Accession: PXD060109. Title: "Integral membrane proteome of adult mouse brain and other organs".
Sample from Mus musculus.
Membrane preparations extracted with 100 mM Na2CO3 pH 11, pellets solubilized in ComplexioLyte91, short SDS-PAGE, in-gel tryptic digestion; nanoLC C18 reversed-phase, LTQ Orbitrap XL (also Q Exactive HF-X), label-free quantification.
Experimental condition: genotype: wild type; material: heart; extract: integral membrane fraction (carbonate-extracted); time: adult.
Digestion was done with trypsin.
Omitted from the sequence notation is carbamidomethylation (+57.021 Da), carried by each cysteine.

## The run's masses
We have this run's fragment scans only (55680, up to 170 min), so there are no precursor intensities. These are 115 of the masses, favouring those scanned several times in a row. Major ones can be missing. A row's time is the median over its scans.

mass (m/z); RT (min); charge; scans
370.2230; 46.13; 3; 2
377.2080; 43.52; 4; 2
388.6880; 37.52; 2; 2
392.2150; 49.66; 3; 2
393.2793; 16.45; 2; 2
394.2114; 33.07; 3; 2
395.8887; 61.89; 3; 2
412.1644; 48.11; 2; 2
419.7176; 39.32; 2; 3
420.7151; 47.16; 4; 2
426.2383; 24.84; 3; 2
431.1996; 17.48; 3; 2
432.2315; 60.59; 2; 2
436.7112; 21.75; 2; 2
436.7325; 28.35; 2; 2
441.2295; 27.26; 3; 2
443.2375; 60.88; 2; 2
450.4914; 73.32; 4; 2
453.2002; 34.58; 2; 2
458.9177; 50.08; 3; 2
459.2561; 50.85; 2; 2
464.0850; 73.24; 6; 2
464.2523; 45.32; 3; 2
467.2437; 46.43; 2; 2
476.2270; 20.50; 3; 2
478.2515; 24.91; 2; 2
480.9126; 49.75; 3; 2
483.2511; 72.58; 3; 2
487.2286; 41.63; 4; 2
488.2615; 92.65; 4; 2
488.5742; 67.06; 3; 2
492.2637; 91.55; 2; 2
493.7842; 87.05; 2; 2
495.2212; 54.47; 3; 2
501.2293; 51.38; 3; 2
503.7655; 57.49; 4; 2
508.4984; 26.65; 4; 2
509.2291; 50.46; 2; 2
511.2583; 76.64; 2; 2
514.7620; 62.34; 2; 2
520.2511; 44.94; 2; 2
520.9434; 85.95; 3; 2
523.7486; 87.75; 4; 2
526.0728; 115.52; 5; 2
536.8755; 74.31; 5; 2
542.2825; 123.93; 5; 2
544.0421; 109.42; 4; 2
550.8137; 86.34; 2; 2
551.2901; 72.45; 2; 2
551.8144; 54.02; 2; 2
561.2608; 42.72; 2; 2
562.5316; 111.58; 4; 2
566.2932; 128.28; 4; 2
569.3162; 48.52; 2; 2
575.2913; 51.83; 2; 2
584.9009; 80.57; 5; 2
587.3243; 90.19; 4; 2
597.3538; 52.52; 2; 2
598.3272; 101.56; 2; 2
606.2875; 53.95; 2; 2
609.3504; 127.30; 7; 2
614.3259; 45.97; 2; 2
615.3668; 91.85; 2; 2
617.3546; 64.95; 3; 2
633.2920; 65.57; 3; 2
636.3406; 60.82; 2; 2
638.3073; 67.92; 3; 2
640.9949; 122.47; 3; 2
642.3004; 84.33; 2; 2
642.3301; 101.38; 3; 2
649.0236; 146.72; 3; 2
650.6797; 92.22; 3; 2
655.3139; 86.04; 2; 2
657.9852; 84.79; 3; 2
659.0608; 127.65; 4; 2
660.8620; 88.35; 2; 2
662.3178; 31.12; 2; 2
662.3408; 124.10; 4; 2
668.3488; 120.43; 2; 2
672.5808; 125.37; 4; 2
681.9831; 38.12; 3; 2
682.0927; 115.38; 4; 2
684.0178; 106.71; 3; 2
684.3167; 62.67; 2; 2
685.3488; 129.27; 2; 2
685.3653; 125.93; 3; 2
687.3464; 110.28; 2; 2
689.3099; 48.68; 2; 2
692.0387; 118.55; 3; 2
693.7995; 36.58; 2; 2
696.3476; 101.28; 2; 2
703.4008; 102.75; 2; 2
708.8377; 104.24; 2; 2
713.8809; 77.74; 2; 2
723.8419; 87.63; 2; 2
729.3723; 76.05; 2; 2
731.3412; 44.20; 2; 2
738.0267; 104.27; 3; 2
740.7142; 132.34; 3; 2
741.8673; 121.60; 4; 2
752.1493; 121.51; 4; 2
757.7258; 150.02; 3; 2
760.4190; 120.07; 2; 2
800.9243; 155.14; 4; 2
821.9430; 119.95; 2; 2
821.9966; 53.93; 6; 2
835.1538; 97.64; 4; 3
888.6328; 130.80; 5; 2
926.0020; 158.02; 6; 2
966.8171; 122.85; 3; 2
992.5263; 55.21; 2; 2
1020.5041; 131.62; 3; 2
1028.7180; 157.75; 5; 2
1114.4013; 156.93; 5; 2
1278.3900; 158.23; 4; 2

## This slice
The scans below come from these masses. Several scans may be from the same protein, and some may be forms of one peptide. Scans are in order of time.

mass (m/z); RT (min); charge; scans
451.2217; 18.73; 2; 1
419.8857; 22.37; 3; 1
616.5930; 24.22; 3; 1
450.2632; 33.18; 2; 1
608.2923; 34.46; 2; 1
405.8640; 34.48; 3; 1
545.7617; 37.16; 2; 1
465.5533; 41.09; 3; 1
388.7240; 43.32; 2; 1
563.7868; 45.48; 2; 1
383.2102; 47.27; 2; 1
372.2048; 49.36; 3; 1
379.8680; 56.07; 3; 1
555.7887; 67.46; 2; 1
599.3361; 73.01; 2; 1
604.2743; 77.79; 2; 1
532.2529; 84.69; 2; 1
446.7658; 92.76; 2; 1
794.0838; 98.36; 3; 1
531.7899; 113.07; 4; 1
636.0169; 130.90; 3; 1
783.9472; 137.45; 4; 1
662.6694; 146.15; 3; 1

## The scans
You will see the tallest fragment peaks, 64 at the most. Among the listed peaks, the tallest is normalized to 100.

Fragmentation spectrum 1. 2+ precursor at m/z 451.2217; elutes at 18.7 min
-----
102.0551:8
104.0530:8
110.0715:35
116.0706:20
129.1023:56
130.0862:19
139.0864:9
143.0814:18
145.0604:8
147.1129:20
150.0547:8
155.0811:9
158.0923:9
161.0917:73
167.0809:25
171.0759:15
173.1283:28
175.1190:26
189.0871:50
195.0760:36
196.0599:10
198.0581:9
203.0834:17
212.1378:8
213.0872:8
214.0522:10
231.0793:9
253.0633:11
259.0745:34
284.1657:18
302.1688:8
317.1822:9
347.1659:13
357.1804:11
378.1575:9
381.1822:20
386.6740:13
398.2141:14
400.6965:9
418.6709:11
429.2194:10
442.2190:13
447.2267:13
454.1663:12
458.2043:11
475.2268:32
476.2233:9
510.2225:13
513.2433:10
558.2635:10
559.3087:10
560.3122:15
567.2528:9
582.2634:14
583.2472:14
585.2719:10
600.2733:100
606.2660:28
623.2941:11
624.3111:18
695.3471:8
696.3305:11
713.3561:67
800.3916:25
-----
Putative peptide: TSLSDNHK, near certain
Peak identities:
ion	m/z
y(5)	600.2733
a(2)	161.0917
y(6)	713.3561
y(1)-H2O	129.1023
b(2)	189.0871
Imm-H	110.0715
y(7)	800.3916
y(1)	147.1129
y(3)-NH3	381.1822
y(1)-NH3	130.0862
b(3)-H2O	284.1657
b(2)-H2O	171.0759
y(3)	398.2141
y(5)-NH3	583.2472
y(5)-H2O	582.2634
prec-H2O++	442.2190
int SDNH	454.1663
y(6)-NH3	696.3305
y(6)++	357.1804
y(4)	513.2433
y(7)++	400.6965
b(3)	302.1688
y(6)-H2O	695.3471

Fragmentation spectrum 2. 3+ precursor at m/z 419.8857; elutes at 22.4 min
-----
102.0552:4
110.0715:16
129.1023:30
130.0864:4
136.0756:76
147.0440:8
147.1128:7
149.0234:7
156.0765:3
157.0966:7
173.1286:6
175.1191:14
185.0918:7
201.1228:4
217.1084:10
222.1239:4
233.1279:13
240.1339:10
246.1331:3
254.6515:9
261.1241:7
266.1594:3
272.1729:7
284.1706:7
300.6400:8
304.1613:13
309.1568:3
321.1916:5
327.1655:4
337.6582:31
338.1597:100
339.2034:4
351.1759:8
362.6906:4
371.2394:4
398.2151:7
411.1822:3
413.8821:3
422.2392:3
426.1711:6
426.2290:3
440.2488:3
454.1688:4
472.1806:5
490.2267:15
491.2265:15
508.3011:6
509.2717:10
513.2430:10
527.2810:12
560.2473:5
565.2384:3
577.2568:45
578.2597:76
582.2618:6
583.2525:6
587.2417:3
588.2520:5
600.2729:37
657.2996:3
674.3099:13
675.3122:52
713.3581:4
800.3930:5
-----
Against scan 1, the neutral mass is about 356.21 Da heavier. Recurring here: that scan's y(1), y(3), y(4), y(5), y(6) and y(7).
Putative peptide: EKVTSLSDNHK, near certain
Peak identities:
ion	m/z
y(5)	600.2729
y(1)-H2O	129.1023
Imm-H	110.0715
b(5)-H2O	527.2810
y(4)	513.2430
b(2)-H2O	240.1339
y(5)++	300.6400
y(2)	284.1706
y(1)	147.1128
y(3)	398.2151
y(5)-NH3	583.2525
y(5)-H2O	582.2618
y(7)	800.3930
b(3)-H2O	339.2034
y(6)	713.3581
a(1)	102.0552
y(1)-NH3	130.0864
y(2)-H2O	266.1594
prec-H2O+++	413.8821
b(4)-H2O	440.2488

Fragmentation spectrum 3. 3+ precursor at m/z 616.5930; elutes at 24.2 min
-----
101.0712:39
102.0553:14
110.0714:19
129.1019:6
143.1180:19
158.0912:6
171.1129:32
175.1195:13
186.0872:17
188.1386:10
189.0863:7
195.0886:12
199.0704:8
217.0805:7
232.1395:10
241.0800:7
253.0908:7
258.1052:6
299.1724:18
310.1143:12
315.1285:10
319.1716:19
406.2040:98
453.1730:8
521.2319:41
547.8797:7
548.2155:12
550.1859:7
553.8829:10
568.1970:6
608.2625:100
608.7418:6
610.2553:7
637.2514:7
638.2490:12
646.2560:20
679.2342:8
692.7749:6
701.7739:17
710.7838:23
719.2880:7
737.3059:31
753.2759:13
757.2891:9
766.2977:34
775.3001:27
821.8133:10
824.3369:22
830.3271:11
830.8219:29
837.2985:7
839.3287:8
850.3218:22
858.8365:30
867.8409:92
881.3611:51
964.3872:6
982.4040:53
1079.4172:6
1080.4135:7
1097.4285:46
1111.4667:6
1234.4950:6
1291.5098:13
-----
Putative peptide: LGQEEGHDTGSESDSSGR, near certain
Peak identities:
ion	m/z
y(6)	608.2625
y(4)	406.2040
y(17)++	867.8409
y(10)	982.4040
y(9)	881.3611
y(11)	1097.4285
y(5)	521.2319
Imm-Q	101.0712
y(15)-H2O++	766.2977
b(2)	171.1129
y(7)	737.3059
y(17)-H2O++	858.8365
y(16)-NH3++	830.8219
y(15)++	775.3001
y(14)++	710.7838
y(8)	824.3369
y(13)++	646.2560
Imm-H	110.0714
y(3)	319.1716
a(2)	143.1180
b(3)	299.1724
int GQ	186.0872
y(14)-H2O++	701.7739
Imm-E	102.0553
y(1)	175.1195
y(13)	1291.5098
int GHD	310.1143
int GH	195.0886
y(16)-H2O++	830.3271
y(2)	232.1395
int GQE	315.1285
y(16)++	839.3287
int EEGH	453.1730
int DT-H2O	199.0704
y(7)-H2O	719.2880
y(11)-NH3	1080.4135
int DT-CO	189.0863
int HD	253.0908
y(13)-H2O++	637.2514
int DT	217.0805
y(1)-NH3	158.0912
y(11)-H2O	1079.4172
y(12)-H2O++	608.7418
b(11)	1111.4667
y(12)	1234.4950
y(10)-H2O	964.3872

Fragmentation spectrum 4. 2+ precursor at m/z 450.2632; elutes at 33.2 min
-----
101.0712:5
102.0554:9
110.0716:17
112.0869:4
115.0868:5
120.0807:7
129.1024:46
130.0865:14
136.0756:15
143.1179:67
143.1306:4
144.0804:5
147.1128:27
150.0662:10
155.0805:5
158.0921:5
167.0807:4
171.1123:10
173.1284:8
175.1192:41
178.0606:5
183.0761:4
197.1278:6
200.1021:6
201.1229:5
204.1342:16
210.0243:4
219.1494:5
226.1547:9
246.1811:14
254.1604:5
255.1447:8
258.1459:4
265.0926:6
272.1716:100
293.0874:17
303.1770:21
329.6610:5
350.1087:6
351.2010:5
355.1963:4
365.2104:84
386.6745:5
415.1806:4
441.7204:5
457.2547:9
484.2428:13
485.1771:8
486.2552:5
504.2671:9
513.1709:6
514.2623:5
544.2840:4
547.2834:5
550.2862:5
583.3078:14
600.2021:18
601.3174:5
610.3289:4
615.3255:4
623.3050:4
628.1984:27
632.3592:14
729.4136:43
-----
Putative peptide: AVPKEEVK, near certain
Peak identities:
ion	m/z
y(6)++	365.2104
a(2)	143.1179
y(1)-H2O	129.1024
y(6)	729.4136
y(1)	147.1128
y(1)-NH3	130.0865
y(2)	246.1811
int PKEEV	583.3078
y(5)	632.3592
int PKEE	484.2428
b(2)	171.1123
Imm-E	102.0554
y(4)	504.2671
y(4)-H2O	486.2552
int PKE	355.1963

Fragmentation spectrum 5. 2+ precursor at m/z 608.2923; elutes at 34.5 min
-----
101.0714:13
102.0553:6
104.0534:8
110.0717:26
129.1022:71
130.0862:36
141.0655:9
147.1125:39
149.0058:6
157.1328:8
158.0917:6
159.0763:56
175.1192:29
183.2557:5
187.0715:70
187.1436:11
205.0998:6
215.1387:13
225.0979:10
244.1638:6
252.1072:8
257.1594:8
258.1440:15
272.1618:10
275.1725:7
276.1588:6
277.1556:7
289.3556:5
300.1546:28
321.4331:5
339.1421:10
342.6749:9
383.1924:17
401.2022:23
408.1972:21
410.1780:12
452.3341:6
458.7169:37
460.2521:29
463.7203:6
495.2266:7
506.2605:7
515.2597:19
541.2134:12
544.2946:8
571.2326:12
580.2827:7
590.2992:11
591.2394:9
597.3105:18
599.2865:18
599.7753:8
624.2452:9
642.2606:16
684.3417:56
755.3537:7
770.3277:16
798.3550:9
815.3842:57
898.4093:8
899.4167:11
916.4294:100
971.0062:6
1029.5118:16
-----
Putative peptide: DALTMSHNAQK, near certain
Peak identities:
ion	m/z
y(8)	916.4294
y(1)-H2O	129.1022
b(2)	187.0715
y(7)	815.3842
a(2)	159.0763
y(6)	684.3417
y(1)	147.1125
y(8)++	458.7169
y(1)-NH3	130.0862
y(4)	460.2521
b(3)	300.1546
Imm-H	110.0717
b(4)	401.2022
y(7)++	408.1972
y(9)++	515.2597
y(5)	597.3105
prec-H2O++	599.2865
b(4)-H2O	383.1924
y(9)	1029.5118
y(2)-NH3	258.1440
Imm-Q	101.0714
int LT	215.1387
int SHNA	410.1780
int LT-CO	187.1436
a(3)	272.1618
int SH	225.0979
int SHN	339.1421
y(7)-NH3	798.3550
y(6)++	342.6749
y(8)-H2O	898.4093
int HN	252.1072
y(2)-H2O	257.1594
Imm-M	104.0534
prec-NH3++	599.7753
y(5)-NH3	580.2827
y(9)-H2O++	506.2605
y(2)	275.1725

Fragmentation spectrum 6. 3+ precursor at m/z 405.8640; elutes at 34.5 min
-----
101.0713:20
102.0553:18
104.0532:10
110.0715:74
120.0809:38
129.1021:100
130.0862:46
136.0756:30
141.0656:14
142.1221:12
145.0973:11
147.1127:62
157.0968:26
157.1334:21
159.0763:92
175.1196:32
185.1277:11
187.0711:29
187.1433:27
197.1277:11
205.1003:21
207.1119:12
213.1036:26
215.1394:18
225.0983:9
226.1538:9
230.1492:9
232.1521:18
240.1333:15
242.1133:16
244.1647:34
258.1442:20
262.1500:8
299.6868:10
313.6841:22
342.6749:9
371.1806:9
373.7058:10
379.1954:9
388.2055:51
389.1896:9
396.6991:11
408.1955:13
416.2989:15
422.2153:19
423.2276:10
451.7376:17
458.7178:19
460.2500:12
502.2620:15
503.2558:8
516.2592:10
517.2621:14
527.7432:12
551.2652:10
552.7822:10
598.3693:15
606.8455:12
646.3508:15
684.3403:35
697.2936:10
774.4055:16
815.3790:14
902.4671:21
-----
The same neutral mass as scan 5, in a different charge state and at about the same time. The peaks in common include scan 5's b(2), y(1), y(4), y(6), y(6)++, y(7), y(7)++ and y(8)++.
Putative peptide: DALTMSHNAQK, near certain
Peak identities:
ion	m/z
y(1)-H2O	129.1021
a(2)	159.0763
Imm-H	110.0715
y(1)	147.1127
y(1)-NH3	130.0862
y(6)	684.3403
b(2)	187.0711
y(2)-NH3	258.1442
Imm-Q	101.0713
y(8)++	458.7178
y(7)	815.3790
y(7)++	408.1955
y(4)	460.2500
Imm-M	104.0532
y(6)++	342.6749

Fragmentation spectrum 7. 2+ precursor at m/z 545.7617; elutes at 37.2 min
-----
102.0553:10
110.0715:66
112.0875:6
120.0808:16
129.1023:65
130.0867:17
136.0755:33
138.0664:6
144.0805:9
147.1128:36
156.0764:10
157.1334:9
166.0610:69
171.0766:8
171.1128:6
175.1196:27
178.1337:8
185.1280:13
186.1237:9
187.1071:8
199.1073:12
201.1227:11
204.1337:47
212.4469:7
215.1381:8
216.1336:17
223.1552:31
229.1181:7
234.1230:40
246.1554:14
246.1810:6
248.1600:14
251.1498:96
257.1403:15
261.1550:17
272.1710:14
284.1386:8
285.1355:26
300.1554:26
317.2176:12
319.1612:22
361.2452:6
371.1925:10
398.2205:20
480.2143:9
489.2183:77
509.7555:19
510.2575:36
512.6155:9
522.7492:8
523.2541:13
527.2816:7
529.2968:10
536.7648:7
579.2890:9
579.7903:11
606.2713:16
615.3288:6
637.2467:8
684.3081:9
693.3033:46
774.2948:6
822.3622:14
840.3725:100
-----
Putative peptide: IHFSGTEDGK, near certain
Peak identities:
ion	m/z
y(8)	840.3725
b(2)	251.1498
y(9)++	489.2183
Imm-H	110.0715
y(1)-H2O	129.1023
y(2)	204.1337
y(7)	693.3033
y(1)	147.1128
a(2)	223.1552
int HF	285.1355
y(3)	319.1612
b(3)	398.2205
y(1)-NH3	130.0867
y(6)	606.2713
Imm-F	120.0808
int HF-CO	257.1403
y(8)-H2O	822.3622
Imm-E	102.0553
y(2)-H2O	186.1237
y(9)-H2O++	480.2143
y(2)-NH3	187.1071

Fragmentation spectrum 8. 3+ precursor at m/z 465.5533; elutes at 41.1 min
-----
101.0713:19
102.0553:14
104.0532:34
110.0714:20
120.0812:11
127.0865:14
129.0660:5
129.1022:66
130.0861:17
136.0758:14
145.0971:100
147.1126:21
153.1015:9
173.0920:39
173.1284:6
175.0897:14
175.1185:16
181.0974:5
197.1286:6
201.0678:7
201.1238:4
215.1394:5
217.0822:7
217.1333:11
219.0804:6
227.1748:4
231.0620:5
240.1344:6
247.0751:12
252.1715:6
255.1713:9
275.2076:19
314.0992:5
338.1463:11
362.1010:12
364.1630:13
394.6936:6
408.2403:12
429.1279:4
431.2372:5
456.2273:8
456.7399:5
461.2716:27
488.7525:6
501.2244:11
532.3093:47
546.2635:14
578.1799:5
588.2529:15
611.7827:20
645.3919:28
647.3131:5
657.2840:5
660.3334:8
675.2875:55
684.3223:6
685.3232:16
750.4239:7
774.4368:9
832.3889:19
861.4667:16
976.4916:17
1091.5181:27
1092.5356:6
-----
Putative peptide: not identified

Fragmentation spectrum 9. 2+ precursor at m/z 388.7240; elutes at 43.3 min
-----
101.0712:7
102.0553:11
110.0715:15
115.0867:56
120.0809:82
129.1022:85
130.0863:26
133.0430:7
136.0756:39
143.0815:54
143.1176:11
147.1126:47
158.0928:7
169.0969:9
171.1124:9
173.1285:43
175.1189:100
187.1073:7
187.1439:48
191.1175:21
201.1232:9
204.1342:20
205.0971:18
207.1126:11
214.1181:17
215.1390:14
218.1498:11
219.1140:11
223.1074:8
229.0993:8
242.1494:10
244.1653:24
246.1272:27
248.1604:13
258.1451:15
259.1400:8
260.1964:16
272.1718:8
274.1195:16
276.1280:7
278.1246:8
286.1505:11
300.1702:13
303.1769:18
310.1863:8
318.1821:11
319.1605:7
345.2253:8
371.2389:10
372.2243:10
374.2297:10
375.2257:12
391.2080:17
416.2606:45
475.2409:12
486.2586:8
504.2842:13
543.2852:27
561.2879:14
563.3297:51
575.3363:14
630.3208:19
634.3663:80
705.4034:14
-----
Putative peptide: AAAFIQR, near certain
Peak identities:
ion	m/z
y(1)	175.1189
Imm-F	120.0809
y(5)	634.3663
a(2)	115.0867
b(2)	143.0815
y(4)	563.3297
y(3)	416.2606
y(2)	303.1769
b(3)	214.1181
y(6)	705.4034
y(2)-NH3	286.1505
y(1)-NH3	158.0928
Imm-Q	101.0712

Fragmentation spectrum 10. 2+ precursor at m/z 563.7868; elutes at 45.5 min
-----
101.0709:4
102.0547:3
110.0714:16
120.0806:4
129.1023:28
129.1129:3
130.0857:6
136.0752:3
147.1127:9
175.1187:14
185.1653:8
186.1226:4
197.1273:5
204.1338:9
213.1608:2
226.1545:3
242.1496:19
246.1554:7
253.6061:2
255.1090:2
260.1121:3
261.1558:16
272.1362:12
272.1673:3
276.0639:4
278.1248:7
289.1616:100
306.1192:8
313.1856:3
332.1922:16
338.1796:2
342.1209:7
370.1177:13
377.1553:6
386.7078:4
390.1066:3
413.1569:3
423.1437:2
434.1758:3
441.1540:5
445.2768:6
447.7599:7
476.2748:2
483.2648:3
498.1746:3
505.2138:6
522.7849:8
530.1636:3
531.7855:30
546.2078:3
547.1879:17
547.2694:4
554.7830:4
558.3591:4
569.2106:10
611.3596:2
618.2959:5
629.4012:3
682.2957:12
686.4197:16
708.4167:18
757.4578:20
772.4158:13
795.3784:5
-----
Putative peptide: (+27.99)-M(+15.99)GHAGAIIAGGK, very likely
Peak identities:
ion	m/z
prec-CH4SO++	531.7855
y(1)-H2O	129.1023
y(9)	757.4578
int GAI	242.1496
y(3)	261.1558
y(8)	686.4197
y(4)	332.1922
Imm-H	110.0714
b(3)	370.1177
b(7)	682.2957
b(6)	569.2106
y(1)	147.1127
y(2)	204.1338
b(3)-CH4SO	306.1192
y(10)++	447.7599
a(3)	342.1209
y(5)	445.2768
y(1)-NH3	130.0857
b(4)-CH4SO	377.1553
b(6)-CH4SO	505.2138
b(7)-CH4SO	618.2959
b(4)	441.1540
b(8)	795.3784
y(2)-H2O	186.1226
prec-H2O++	554.7830
y(6)	558.3591
b(5)-CH4SO	434.1758
int AGAI	313.1856
a(4)	413.1569
b(5)	498.1746
y(7)	629.4012
y(11)++	476.2748
b(4)-H2O	423.1437

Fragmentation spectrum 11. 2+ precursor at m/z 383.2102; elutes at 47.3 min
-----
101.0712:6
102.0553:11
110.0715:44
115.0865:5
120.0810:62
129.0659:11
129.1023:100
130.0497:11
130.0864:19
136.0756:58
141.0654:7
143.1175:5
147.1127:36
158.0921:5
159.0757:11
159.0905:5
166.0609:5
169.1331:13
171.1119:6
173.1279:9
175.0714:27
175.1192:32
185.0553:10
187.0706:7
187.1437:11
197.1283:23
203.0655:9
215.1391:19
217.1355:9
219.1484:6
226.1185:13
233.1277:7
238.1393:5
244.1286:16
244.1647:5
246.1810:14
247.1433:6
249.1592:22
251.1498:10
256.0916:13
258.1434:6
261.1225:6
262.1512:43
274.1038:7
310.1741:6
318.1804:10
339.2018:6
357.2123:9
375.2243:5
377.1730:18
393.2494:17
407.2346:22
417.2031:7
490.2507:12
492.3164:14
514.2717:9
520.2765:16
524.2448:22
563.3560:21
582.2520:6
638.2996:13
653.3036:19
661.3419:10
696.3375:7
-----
Putative peptide: DSAVFVK, near certain
Peak identities:
ion	m/z
y(1)-H2O	129.1023
Imm-F	120.0810
y(1)	147.1127
a(2)	175.0714
y(5)	563.3560
y(1)-NH3	130.0864
y(3)	393.2494
y(2)	246.1810
y(4)	492.3164
b(3)-H2O	256.0916
int AVF	318.1804
b(2)-H2O	185.0553
b(2)	203.0655
b(3)	274.1038
int SAV	258.1434

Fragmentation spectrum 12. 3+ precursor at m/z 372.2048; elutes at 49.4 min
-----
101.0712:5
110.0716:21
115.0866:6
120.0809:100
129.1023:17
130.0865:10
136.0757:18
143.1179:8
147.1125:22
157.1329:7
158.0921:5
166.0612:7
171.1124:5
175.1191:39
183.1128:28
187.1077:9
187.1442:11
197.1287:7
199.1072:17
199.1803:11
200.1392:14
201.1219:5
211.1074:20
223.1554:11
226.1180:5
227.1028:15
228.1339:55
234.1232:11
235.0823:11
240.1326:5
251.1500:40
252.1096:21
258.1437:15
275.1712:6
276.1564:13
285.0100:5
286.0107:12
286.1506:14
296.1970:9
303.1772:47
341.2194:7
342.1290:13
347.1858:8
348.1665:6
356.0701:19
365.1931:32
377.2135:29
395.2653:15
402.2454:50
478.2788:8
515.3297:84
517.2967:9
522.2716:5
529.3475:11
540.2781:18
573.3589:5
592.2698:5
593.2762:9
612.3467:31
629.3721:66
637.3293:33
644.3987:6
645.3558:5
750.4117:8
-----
Putative peptide: INHLPYTTR, near certain
Peak identities:
ion	m/z
b(2)	228.1339
y(1)	175.1191
y(5)	637.3293
b(3)	365.1931
y(3)	377.2135
Imm-H	110.0716
b(2)-NH3	211.1074
y(4)	540.2781
Imm-Y	136.0757
a(2)	200.1392
b(4)	478.2788
b(3)-H2O	347.1858
y(6)	750.4117
b(3)-NH3	348.1665
y(4)-H2O	522.2716
y(1)-NH3	158.0921

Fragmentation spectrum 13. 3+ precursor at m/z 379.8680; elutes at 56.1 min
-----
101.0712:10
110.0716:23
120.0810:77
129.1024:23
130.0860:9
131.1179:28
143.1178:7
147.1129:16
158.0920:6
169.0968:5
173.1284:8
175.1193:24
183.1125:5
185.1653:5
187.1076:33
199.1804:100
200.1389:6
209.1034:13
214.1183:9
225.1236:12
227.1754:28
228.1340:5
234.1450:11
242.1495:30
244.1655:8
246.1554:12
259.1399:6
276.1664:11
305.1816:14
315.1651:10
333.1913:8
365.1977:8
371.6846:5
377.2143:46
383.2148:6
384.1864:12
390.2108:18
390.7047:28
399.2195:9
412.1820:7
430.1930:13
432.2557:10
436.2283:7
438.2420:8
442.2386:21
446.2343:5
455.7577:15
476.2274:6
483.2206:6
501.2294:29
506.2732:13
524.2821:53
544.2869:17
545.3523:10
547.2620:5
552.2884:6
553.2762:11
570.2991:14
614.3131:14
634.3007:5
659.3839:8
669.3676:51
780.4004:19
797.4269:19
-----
Putative peptide: KGEDALFTTR, near certain
Peak identities:
ion	m/z
Imm-F	120.0810
y(4)	524.2821
y(3)	377.2143
b(5)	501.2294
y(1)	175.1193
b(6)	614.3131
b(4)	430.1930
y(4)-H2O	506.2732
y(2)	276.1664
b(3)	315.1651
b(4)-H2O	412.1820
b(5)-H2O	483.2206
y(1)-NH3	158.0920
y(2)-NH3	259.1399
b(2)-NH3	169.0968

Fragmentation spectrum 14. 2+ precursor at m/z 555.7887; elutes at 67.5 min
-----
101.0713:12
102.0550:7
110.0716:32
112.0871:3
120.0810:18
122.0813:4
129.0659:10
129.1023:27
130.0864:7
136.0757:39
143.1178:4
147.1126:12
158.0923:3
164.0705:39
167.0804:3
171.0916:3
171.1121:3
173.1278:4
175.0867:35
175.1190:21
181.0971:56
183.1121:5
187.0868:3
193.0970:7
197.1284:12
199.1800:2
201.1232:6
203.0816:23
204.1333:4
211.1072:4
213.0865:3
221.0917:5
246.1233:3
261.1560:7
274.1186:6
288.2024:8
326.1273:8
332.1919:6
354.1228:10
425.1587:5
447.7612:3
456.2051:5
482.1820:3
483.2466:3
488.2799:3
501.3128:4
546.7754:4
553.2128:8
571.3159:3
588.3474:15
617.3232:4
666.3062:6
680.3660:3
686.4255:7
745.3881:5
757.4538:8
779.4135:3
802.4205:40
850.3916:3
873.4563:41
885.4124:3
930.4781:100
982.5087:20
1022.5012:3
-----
Compared with scan 10, this peptide measures about 16.00 Da lighter. Recurring here: scan 10's y(1), y(2), y(3), y(4), y(8), y(9) and y(10)++. Shifted by that mass: scan 10's b(3) to 354.1228, b(4) to 425.1587, b(5) to 482.1820, b(6) to 553.2128, b(7) to 666.3062.
Putative peptide: (+27.99)-MGHAGAIIAGGK, toss-up
Peak identities:
ion	m/z
Imm-H	110.0716
y(1)-H2O	129.1023
y(1)	147.1126
b(3)	354.1228
a(3)	326.1273
y(9)	757.4538
b(6)	553.2128
y(3)	261.1560
y(8)	686.4255
y(1)-NH3	130.0864
b(7)	666.3062
y(4)	332.1919
b(4)	425.1587
prec-H2O++	546.7754
y(2)	204.1333
b(5)	482.1820
y(10)++	447.7612

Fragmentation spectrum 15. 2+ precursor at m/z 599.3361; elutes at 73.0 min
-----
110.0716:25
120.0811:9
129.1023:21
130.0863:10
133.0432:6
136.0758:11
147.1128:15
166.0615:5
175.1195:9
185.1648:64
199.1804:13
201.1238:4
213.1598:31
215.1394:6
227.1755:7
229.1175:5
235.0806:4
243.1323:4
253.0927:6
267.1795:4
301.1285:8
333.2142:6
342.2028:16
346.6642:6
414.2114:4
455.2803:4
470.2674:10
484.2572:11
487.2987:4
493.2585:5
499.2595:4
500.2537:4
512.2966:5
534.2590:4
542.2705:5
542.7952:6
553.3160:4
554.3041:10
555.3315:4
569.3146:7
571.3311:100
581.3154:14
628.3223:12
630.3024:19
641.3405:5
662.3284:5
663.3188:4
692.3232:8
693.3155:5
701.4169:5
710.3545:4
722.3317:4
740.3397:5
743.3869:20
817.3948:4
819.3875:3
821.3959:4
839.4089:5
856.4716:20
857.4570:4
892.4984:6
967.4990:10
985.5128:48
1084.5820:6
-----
Putative peptide: LVELLCHSVK, near certain
Peak identities:
ion	m/z
a(2)	185.1648
y(8)	985.5128
b(2)	213.1598
Imm-H	110.0716
y(1)-H2O	129.1023
y(7)	856.4716
y(6)	743.3869
y(5)	630.3024
b(3)	342.2028
y(1)	147.1128
int LL-CO	199.1804
y(8)-H2O++	484.2572
y(1)-NH3	130.0863
y(4)	470.2674
y(8)-H2O	967.4990
int LL	227.1755
y(9)	1084.5820
y(9)++	542.7952
y(3)	333.2142
int EL-CO	215.1394
Imm-C(cam)	133.0432
int VE	229.1175
y(8)++	493.2585
int VE-CO	201.1238
int EL	243.1323

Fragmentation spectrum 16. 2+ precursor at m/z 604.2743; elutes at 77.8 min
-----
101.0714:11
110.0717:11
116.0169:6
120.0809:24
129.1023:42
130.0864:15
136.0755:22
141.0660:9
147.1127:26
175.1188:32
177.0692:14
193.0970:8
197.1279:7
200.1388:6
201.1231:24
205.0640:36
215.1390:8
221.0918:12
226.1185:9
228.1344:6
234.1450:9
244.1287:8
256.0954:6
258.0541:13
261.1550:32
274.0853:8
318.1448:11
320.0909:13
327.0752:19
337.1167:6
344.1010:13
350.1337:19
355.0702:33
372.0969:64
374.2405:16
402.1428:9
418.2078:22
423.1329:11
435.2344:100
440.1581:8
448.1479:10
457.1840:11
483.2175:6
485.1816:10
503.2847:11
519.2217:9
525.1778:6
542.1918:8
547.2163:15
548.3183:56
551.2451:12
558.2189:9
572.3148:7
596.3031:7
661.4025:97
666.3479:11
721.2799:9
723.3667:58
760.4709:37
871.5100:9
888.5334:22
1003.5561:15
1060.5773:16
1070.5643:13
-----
Putative peptide: CN(-17.03)NLGYEINK, toss-up or CNN(-17.03)LGYEINK, long shot
Peak identities under the best match:
ion	m/z
b(3)	372.0969
y(6)	723.3667
y(1)-H2O	129.1023
b(3)-NH3	355.0702
y(2)	261.1550
y(1)	147.1127
Imm-Y	136.0755
int GYE	350.1337
y(3)	374.2405
y(1)-NH3	130.0864
b(2)	258.0541
a(3)	344.1010
y(4)	503.2847
y(5)	666.3479
a(4)	457.1840
b(4)	485.1816
y(2)-NH3	244.1287
b(5)-NH3	525.1778

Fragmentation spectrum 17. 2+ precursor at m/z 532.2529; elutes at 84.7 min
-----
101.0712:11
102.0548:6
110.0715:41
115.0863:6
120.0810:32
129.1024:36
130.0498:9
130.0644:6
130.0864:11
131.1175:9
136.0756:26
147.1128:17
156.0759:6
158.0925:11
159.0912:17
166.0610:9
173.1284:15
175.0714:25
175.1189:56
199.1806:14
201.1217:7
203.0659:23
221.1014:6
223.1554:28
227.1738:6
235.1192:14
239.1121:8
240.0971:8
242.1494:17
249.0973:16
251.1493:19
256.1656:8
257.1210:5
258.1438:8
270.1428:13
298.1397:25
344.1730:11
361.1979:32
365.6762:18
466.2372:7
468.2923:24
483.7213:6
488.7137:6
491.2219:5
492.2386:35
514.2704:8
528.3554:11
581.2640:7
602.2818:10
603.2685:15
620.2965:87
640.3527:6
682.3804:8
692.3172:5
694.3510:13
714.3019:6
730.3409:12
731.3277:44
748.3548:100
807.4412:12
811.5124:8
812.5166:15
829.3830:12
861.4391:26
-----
Putative peptide: DSLQQMWR, near certain
Peak identities:
ion	m/z
y(5)	748.3548
y(4)	620.2965
y(1)	175.1189
y(5)-NH3	731.3277
y(3)	492.2386
y(2)	361.1979
y(6)	861.4391
a(2)	175.0714
b(3)-H2O	298.1397
b(2)	203.0659
int LQ	242.1494
Imm-W	159.0912
int SL-CO	173.1284
y(4)-NH3	603.2685
y(1)-NH3	158.0925
Imm-Q	101.0712
y(2)-NH3	344.1730
y(4)-H2O	602.2818
int SL	201.1217

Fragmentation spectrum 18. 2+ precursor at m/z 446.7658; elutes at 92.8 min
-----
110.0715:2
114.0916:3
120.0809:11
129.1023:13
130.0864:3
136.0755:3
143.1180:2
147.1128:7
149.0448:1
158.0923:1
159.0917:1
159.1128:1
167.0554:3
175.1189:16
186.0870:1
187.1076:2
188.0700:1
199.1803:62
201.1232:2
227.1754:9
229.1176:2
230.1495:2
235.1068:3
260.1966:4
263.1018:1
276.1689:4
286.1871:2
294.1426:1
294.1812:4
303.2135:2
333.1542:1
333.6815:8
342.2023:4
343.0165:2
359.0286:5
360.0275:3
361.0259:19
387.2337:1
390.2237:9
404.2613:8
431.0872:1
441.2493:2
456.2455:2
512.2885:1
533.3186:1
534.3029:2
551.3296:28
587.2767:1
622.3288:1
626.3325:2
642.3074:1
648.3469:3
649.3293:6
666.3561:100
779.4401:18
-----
Putative peptide: IISFEKR, long shot or IIREAYK, long shot
Peak identities under the best match:
ion	m/z
y(5)	666.3561
a(2)	199.1803
y(6)	779.4401
y(1)	175.1189
Imm-F	120.0809
b(2)	227.1754
y(6)++	390.2237
y(5)++	333.6815
y(5)-NH3	649.3293
y(5)-H2O	648.3469
int SF	235.1068
y(2)	303.2135
y(2)-NH3	286.1871
int IS	201.1232
y(1)-NH3	158.0923

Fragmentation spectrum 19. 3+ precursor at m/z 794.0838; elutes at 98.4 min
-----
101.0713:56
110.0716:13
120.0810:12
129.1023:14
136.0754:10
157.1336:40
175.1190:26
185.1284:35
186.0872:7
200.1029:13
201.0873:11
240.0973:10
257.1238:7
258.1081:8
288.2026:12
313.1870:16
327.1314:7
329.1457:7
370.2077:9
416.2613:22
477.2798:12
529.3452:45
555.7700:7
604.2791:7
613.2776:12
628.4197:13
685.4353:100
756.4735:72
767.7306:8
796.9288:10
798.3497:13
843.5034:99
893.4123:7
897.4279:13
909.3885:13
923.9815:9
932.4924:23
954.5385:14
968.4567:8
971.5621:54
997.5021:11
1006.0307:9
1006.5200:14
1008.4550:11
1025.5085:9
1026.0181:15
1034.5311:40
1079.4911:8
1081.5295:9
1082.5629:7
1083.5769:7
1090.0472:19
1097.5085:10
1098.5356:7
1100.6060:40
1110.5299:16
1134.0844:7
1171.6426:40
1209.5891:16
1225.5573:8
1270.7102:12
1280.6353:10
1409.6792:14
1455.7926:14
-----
Putative peptide: LAQGFGVDHGQVAEQSAGVLQLR, near certain
Peak identities:
ion	m/z
y(6)	685.4353
y(8)	843.5034
y(7)	756.4735
Imm-Q	101.0713
y(9)	971.5621
y(4)	529.3452
y(11)	1171.6426
y(20)++	1034.5311
a(2)	157.1336
y(10)	1100.6060
b(2)	185.1284
y(1)	175.1190
y(18)++	932.4924
y(3)	416.2613
y(21)-NH3++	1090.0472
b(11)	1110.5299
b(3)	313.1870
y(20)-NH3++	1026.0181
y(9)-NH3	954.5385
y(14)	1455.7926
b(14)	1409.6792
Imm-H	110.0716
int AQ	200.1029
y(5)	628.4197
y(12)	1270.7102
Imm-F	120.0810
y(2)	288.2026
y(9)-H2O++	477.2798
int AE	201.0873
y(19)-NH3++	997.5021
y(15)++	796.9288
b(13)	1280.6353
int EQ-H2O	240.0973
b(4)	370.2077
y(18)-NH3++	923.9815
int EQ	258.1081
b(11)++	555.7700
int QG	186.0872
y(22)++	1134.0844
int AEQ	329.1457
int AQG	257.1238
y(10)-NH3	1083.5769

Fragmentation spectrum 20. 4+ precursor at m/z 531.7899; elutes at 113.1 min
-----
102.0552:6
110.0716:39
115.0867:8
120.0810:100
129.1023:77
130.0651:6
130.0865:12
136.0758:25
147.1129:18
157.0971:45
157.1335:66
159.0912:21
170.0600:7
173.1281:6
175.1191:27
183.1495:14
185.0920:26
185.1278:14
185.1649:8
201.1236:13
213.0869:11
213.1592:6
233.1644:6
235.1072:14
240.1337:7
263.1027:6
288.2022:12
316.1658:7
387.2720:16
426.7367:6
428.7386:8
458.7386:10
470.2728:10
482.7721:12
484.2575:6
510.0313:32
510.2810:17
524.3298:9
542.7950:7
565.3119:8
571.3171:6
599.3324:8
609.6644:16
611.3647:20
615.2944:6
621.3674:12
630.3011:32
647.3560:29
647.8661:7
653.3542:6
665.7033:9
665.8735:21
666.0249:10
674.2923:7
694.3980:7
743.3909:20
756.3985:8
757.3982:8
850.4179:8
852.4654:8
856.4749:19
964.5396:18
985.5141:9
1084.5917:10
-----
Against scan 15, the neutral mass is about 926.47 Da heavier. Shared peaks include that scan's y(1), y(4), y(5), y(6), y(7), y(8), y(9) and y(9)++.
Putative peptide: SPLDEKEKLVELLCHSVK, near certain
Peak identities:
ion	m/z
y(1)-H2O	129.1023
a(2)	157.0971
Imm-H	110.0716
y(17)++++	510.0313
y(5)	630.3011
y(16)+++	647.3560
b(2)	185.0920
y(6)	743.3909
y(7)	856.4749
y(1)	147.1129
y(17)++++ 13C	510.2810
y(15)+++	609.6644
y(1)-NH3	130.0865
y(4)	470.2728
y(9)	1084.5917
y(8)	985.5141
y(7)++	428.7386
y(10)++	599.3324
y(9)++	542.7950
Imm-E	102.0552
y(14)+++	571.3171
y(8)-H2O++	484.2575

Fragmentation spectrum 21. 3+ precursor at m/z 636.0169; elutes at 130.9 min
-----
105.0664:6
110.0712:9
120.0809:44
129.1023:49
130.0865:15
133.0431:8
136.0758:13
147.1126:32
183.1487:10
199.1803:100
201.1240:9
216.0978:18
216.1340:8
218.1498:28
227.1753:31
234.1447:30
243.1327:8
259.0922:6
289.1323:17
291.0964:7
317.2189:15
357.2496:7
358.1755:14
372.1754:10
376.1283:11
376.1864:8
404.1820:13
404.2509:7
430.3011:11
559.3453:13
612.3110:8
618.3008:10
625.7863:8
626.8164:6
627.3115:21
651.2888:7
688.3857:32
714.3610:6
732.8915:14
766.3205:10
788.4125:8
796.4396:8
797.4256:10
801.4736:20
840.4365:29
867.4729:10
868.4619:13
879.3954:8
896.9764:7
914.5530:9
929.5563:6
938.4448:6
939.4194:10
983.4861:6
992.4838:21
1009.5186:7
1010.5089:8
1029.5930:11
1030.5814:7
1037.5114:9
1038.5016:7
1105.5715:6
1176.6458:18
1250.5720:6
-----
Putative peptide: LLSQCKFDLLEELVAK, near certain
Peak identities:
ion	m/z
a(2)	199.1803
y(1)-H2O	129.1023
Imm-F	120.0809
y(6)	688.3857
y(1)	147.1126
b(2)	227.1753
y(14)++	840.4365
y(2)	218.1498
b(8)	992.4838
y(7)	801.4736
int SQ	216.0978
y(10)	1176.6458
int CK	289.1323
y(1)-NH3	130.0865
y(3)	317.2189
y(12)++	732.8915
y(5)	559.3453
y(9)	1029.5930
y(4)	430.3011
int SQC	376.1283
int LEE	372.1754
y(8)	914.5530
y(2)-NH3	201.1240
y(13)-NH3++	788.4125
Imm-C(cam)	133.0431
int LE	243.1327
int FDL	376.1864
y(15)++	896.9764
b(9)	1105.5715
int EE	259.0922

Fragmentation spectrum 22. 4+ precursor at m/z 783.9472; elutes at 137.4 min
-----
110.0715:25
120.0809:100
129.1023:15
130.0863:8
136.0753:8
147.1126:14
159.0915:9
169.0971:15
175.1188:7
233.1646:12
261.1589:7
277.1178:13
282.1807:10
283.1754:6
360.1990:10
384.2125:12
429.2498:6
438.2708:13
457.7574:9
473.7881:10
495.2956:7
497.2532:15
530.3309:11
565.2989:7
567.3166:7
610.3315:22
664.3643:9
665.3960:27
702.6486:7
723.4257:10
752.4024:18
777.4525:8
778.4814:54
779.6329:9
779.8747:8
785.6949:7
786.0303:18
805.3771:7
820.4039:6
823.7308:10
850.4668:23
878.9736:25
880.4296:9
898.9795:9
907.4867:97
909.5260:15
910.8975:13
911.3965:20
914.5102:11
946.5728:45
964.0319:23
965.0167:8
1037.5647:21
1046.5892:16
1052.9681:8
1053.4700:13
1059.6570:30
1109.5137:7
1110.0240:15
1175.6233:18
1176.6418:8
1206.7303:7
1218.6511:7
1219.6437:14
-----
Putative peptide: LPAGAVVGIPAIFLGGPVTNIEHSVIIHGQR, near certain
Peak identities:
ion	m/z
Imm-F	120.0809
y(17)++	907.4867
b(9)	778.4814
b(11)	946.5728
b(12)	1059.6570
b(8)	665.3960
y(16)++	878.9736
Imm-H	110.0715
y(18)++	964.0319
y(15)++	850.4668
y(19)++	1037.5647
y(13)++	752.4024
y(10)	1175.6233
y(9)	1046.5892
int PA	169.0971
y(4)	497.2532
y(8)	909.5260
int IF-CO	233.1646
y(3)	360.1990
y(6)	723.4257
b(3)	282.1807
y(17)-NH3++	898.9795
int IF	261.1589
int PAGAVV	495.2956
y(15)+++	567.3166
y(1)	175.1188
b(13)	1206.7303
int PAIF	429.2498
Probably co-isolated: RLRPEDMFETWEDDLNGIHIVAFAEK, charge 4, m/z 783.64; its peaks: y(1) 147.1126, y(5) 565.2989, y(6) 664.3643, y(7) 777.4525, y(8) 914.5102

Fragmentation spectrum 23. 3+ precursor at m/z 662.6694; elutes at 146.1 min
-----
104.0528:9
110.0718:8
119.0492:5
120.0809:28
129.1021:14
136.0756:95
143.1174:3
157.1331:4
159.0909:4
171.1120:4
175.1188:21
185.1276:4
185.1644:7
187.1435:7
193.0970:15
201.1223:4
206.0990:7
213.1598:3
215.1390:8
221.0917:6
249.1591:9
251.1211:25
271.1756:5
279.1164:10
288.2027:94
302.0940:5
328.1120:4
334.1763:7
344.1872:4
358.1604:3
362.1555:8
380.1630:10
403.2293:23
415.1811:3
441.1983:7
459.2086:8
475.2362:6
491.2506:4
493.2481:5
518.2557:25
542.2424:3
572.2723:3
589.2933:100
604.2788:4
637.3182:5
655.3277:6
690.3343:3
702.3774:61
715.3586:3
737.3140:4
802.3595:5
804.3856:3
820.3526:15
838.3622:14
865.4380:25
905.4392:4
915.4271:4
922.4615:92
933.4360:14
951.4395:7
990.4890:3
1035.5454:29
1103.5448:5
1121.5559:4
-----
Putative peptide: MFTLEDTLLGYIADDLR, near certain
Peak identities:
ion	m/z
y(5)	589.2933
Imm-Y	136.0756
y(2)	288.2027
y(8)	922.4615
y(6)	702.3774
y(9)	1035.5454
Imm-F	120.0809
y(4)	518.2557
y(7)	865.4380
a(2)	251.1211
y(3)	403.2293
y(1)	175.1188
b(7)-H2O	820.3526
int GY-CO	193.0970
b(7)	838.3622
b(8)-H2O	933.4360
b(2)	279.1164
b(3)	380.1630
Imm-M	104.0528
int TL	215.1390
int TLED	459.2086
b(3)-H2O	362.1555
int LGY	334.1763
b(8)	951.4395
int TL-CO	187.1435
b(4)-H2O	475.2362
int GY	221.0917
y(2)-NH3	271.1756
b(10)-H2O	1103.5448
b(4)	493.2481
b(6)	737.3140
y(8)-NH3	905.4392
b(5)-H2O	604.2788
int IA	185.1276
int LG	171.1120
int FTLE	491.2506
int IA-CO	157.1331
b(10)	1121.5559
int IADD	415.1811
y(5)-NH3	572.2723
int LED	358.1604
int LG-CO	143.1174

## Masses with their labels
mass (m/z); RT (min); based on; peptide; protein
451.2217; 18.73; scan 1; TSLSDNHK; Maip1
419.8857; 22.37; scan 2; EKVTSLSDNHK; Maip1
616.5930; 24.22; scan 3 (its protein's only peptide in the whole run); LGQEEGHDTGSESDSSGR; Sftpc (rests on one peptide)
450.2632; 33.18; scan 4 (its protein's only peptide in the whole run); AVPKEEVK; Gprasp1 (rests on one peptide)
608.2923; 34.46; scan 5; DALTMSHNAQK; Tmem177
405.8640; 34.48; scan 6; DALTMSHNAQK; Tmem177
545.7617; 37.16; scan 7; IHFSGTEDGK; Lpl
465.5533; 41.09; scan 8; unassigned; -
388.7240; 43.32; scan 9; AAAFIQR; Tmem177
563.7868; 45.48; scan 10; (+27.99)-M(+15.99)GHAGAIIAGGK; Suclg1
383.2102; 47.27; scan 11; DSAVFVK; Lpl
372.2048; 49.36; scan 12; INHLPYTTR; Tmem177
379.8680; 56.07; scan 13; KGEDALFTTR; Sec62
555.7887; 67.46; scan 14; (+27.99)-MGHAGAIIAGGK (uncertain); Suclg1, if the peptide is right
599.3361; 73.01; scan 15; LVELLCHSVK; Podxl
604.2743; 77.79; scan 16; CN(-17.03)NLGYEINK (only a guess); Lpl, if the peptide is right
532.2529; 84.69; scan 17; DSLQQMWR; Tmem177
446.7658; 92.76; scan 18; IISFEKR (only a guess); -
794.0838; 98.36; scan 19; LAQGFGVDHGQVAEQSAGVLQLR; Mlycd
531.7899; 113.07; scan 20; SPLDEKEKLVELLCHSVK; Podxl
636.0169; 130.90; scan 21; LLSQCKFDLLEELVAK; Maip1
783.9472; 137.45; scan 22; LPAGAVVGIPAIFLGGPVTNIEHSVIIHGQR; Tmem177
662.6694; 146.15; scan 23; MFTLEDTLLGYIADDLR; Cd38

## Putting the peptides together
- Scans 1, 2 and 21: 3 peptides of m-AAA protease-interacting protein 1, mitochondrial (Maip1, Q8BHE8). These scans cover residues 158-173 and 181-191 of its 291 residues.
- Scans 5, 6, 9, 12, 17 and 22: 5 peptides of Transmembrane protein 177 (Tmem177, Q8BPE4). These scans cover residues 8-14, 98-128, 141-151, 286-294 and 296-303 of its 311 residues.
- Scans 7 and 11: 2 peptides of Lipoprotein lipase (Lpl, P11152). These scans cover residues 347-356 and 458-464 of its 474 residues. Scan 16 may belong here too.
- Scans 15 and 20: 2 peptides of Podocalyxin (Podxl, Q9R0M4). These scans cover residues 313-330 of its 503 residues.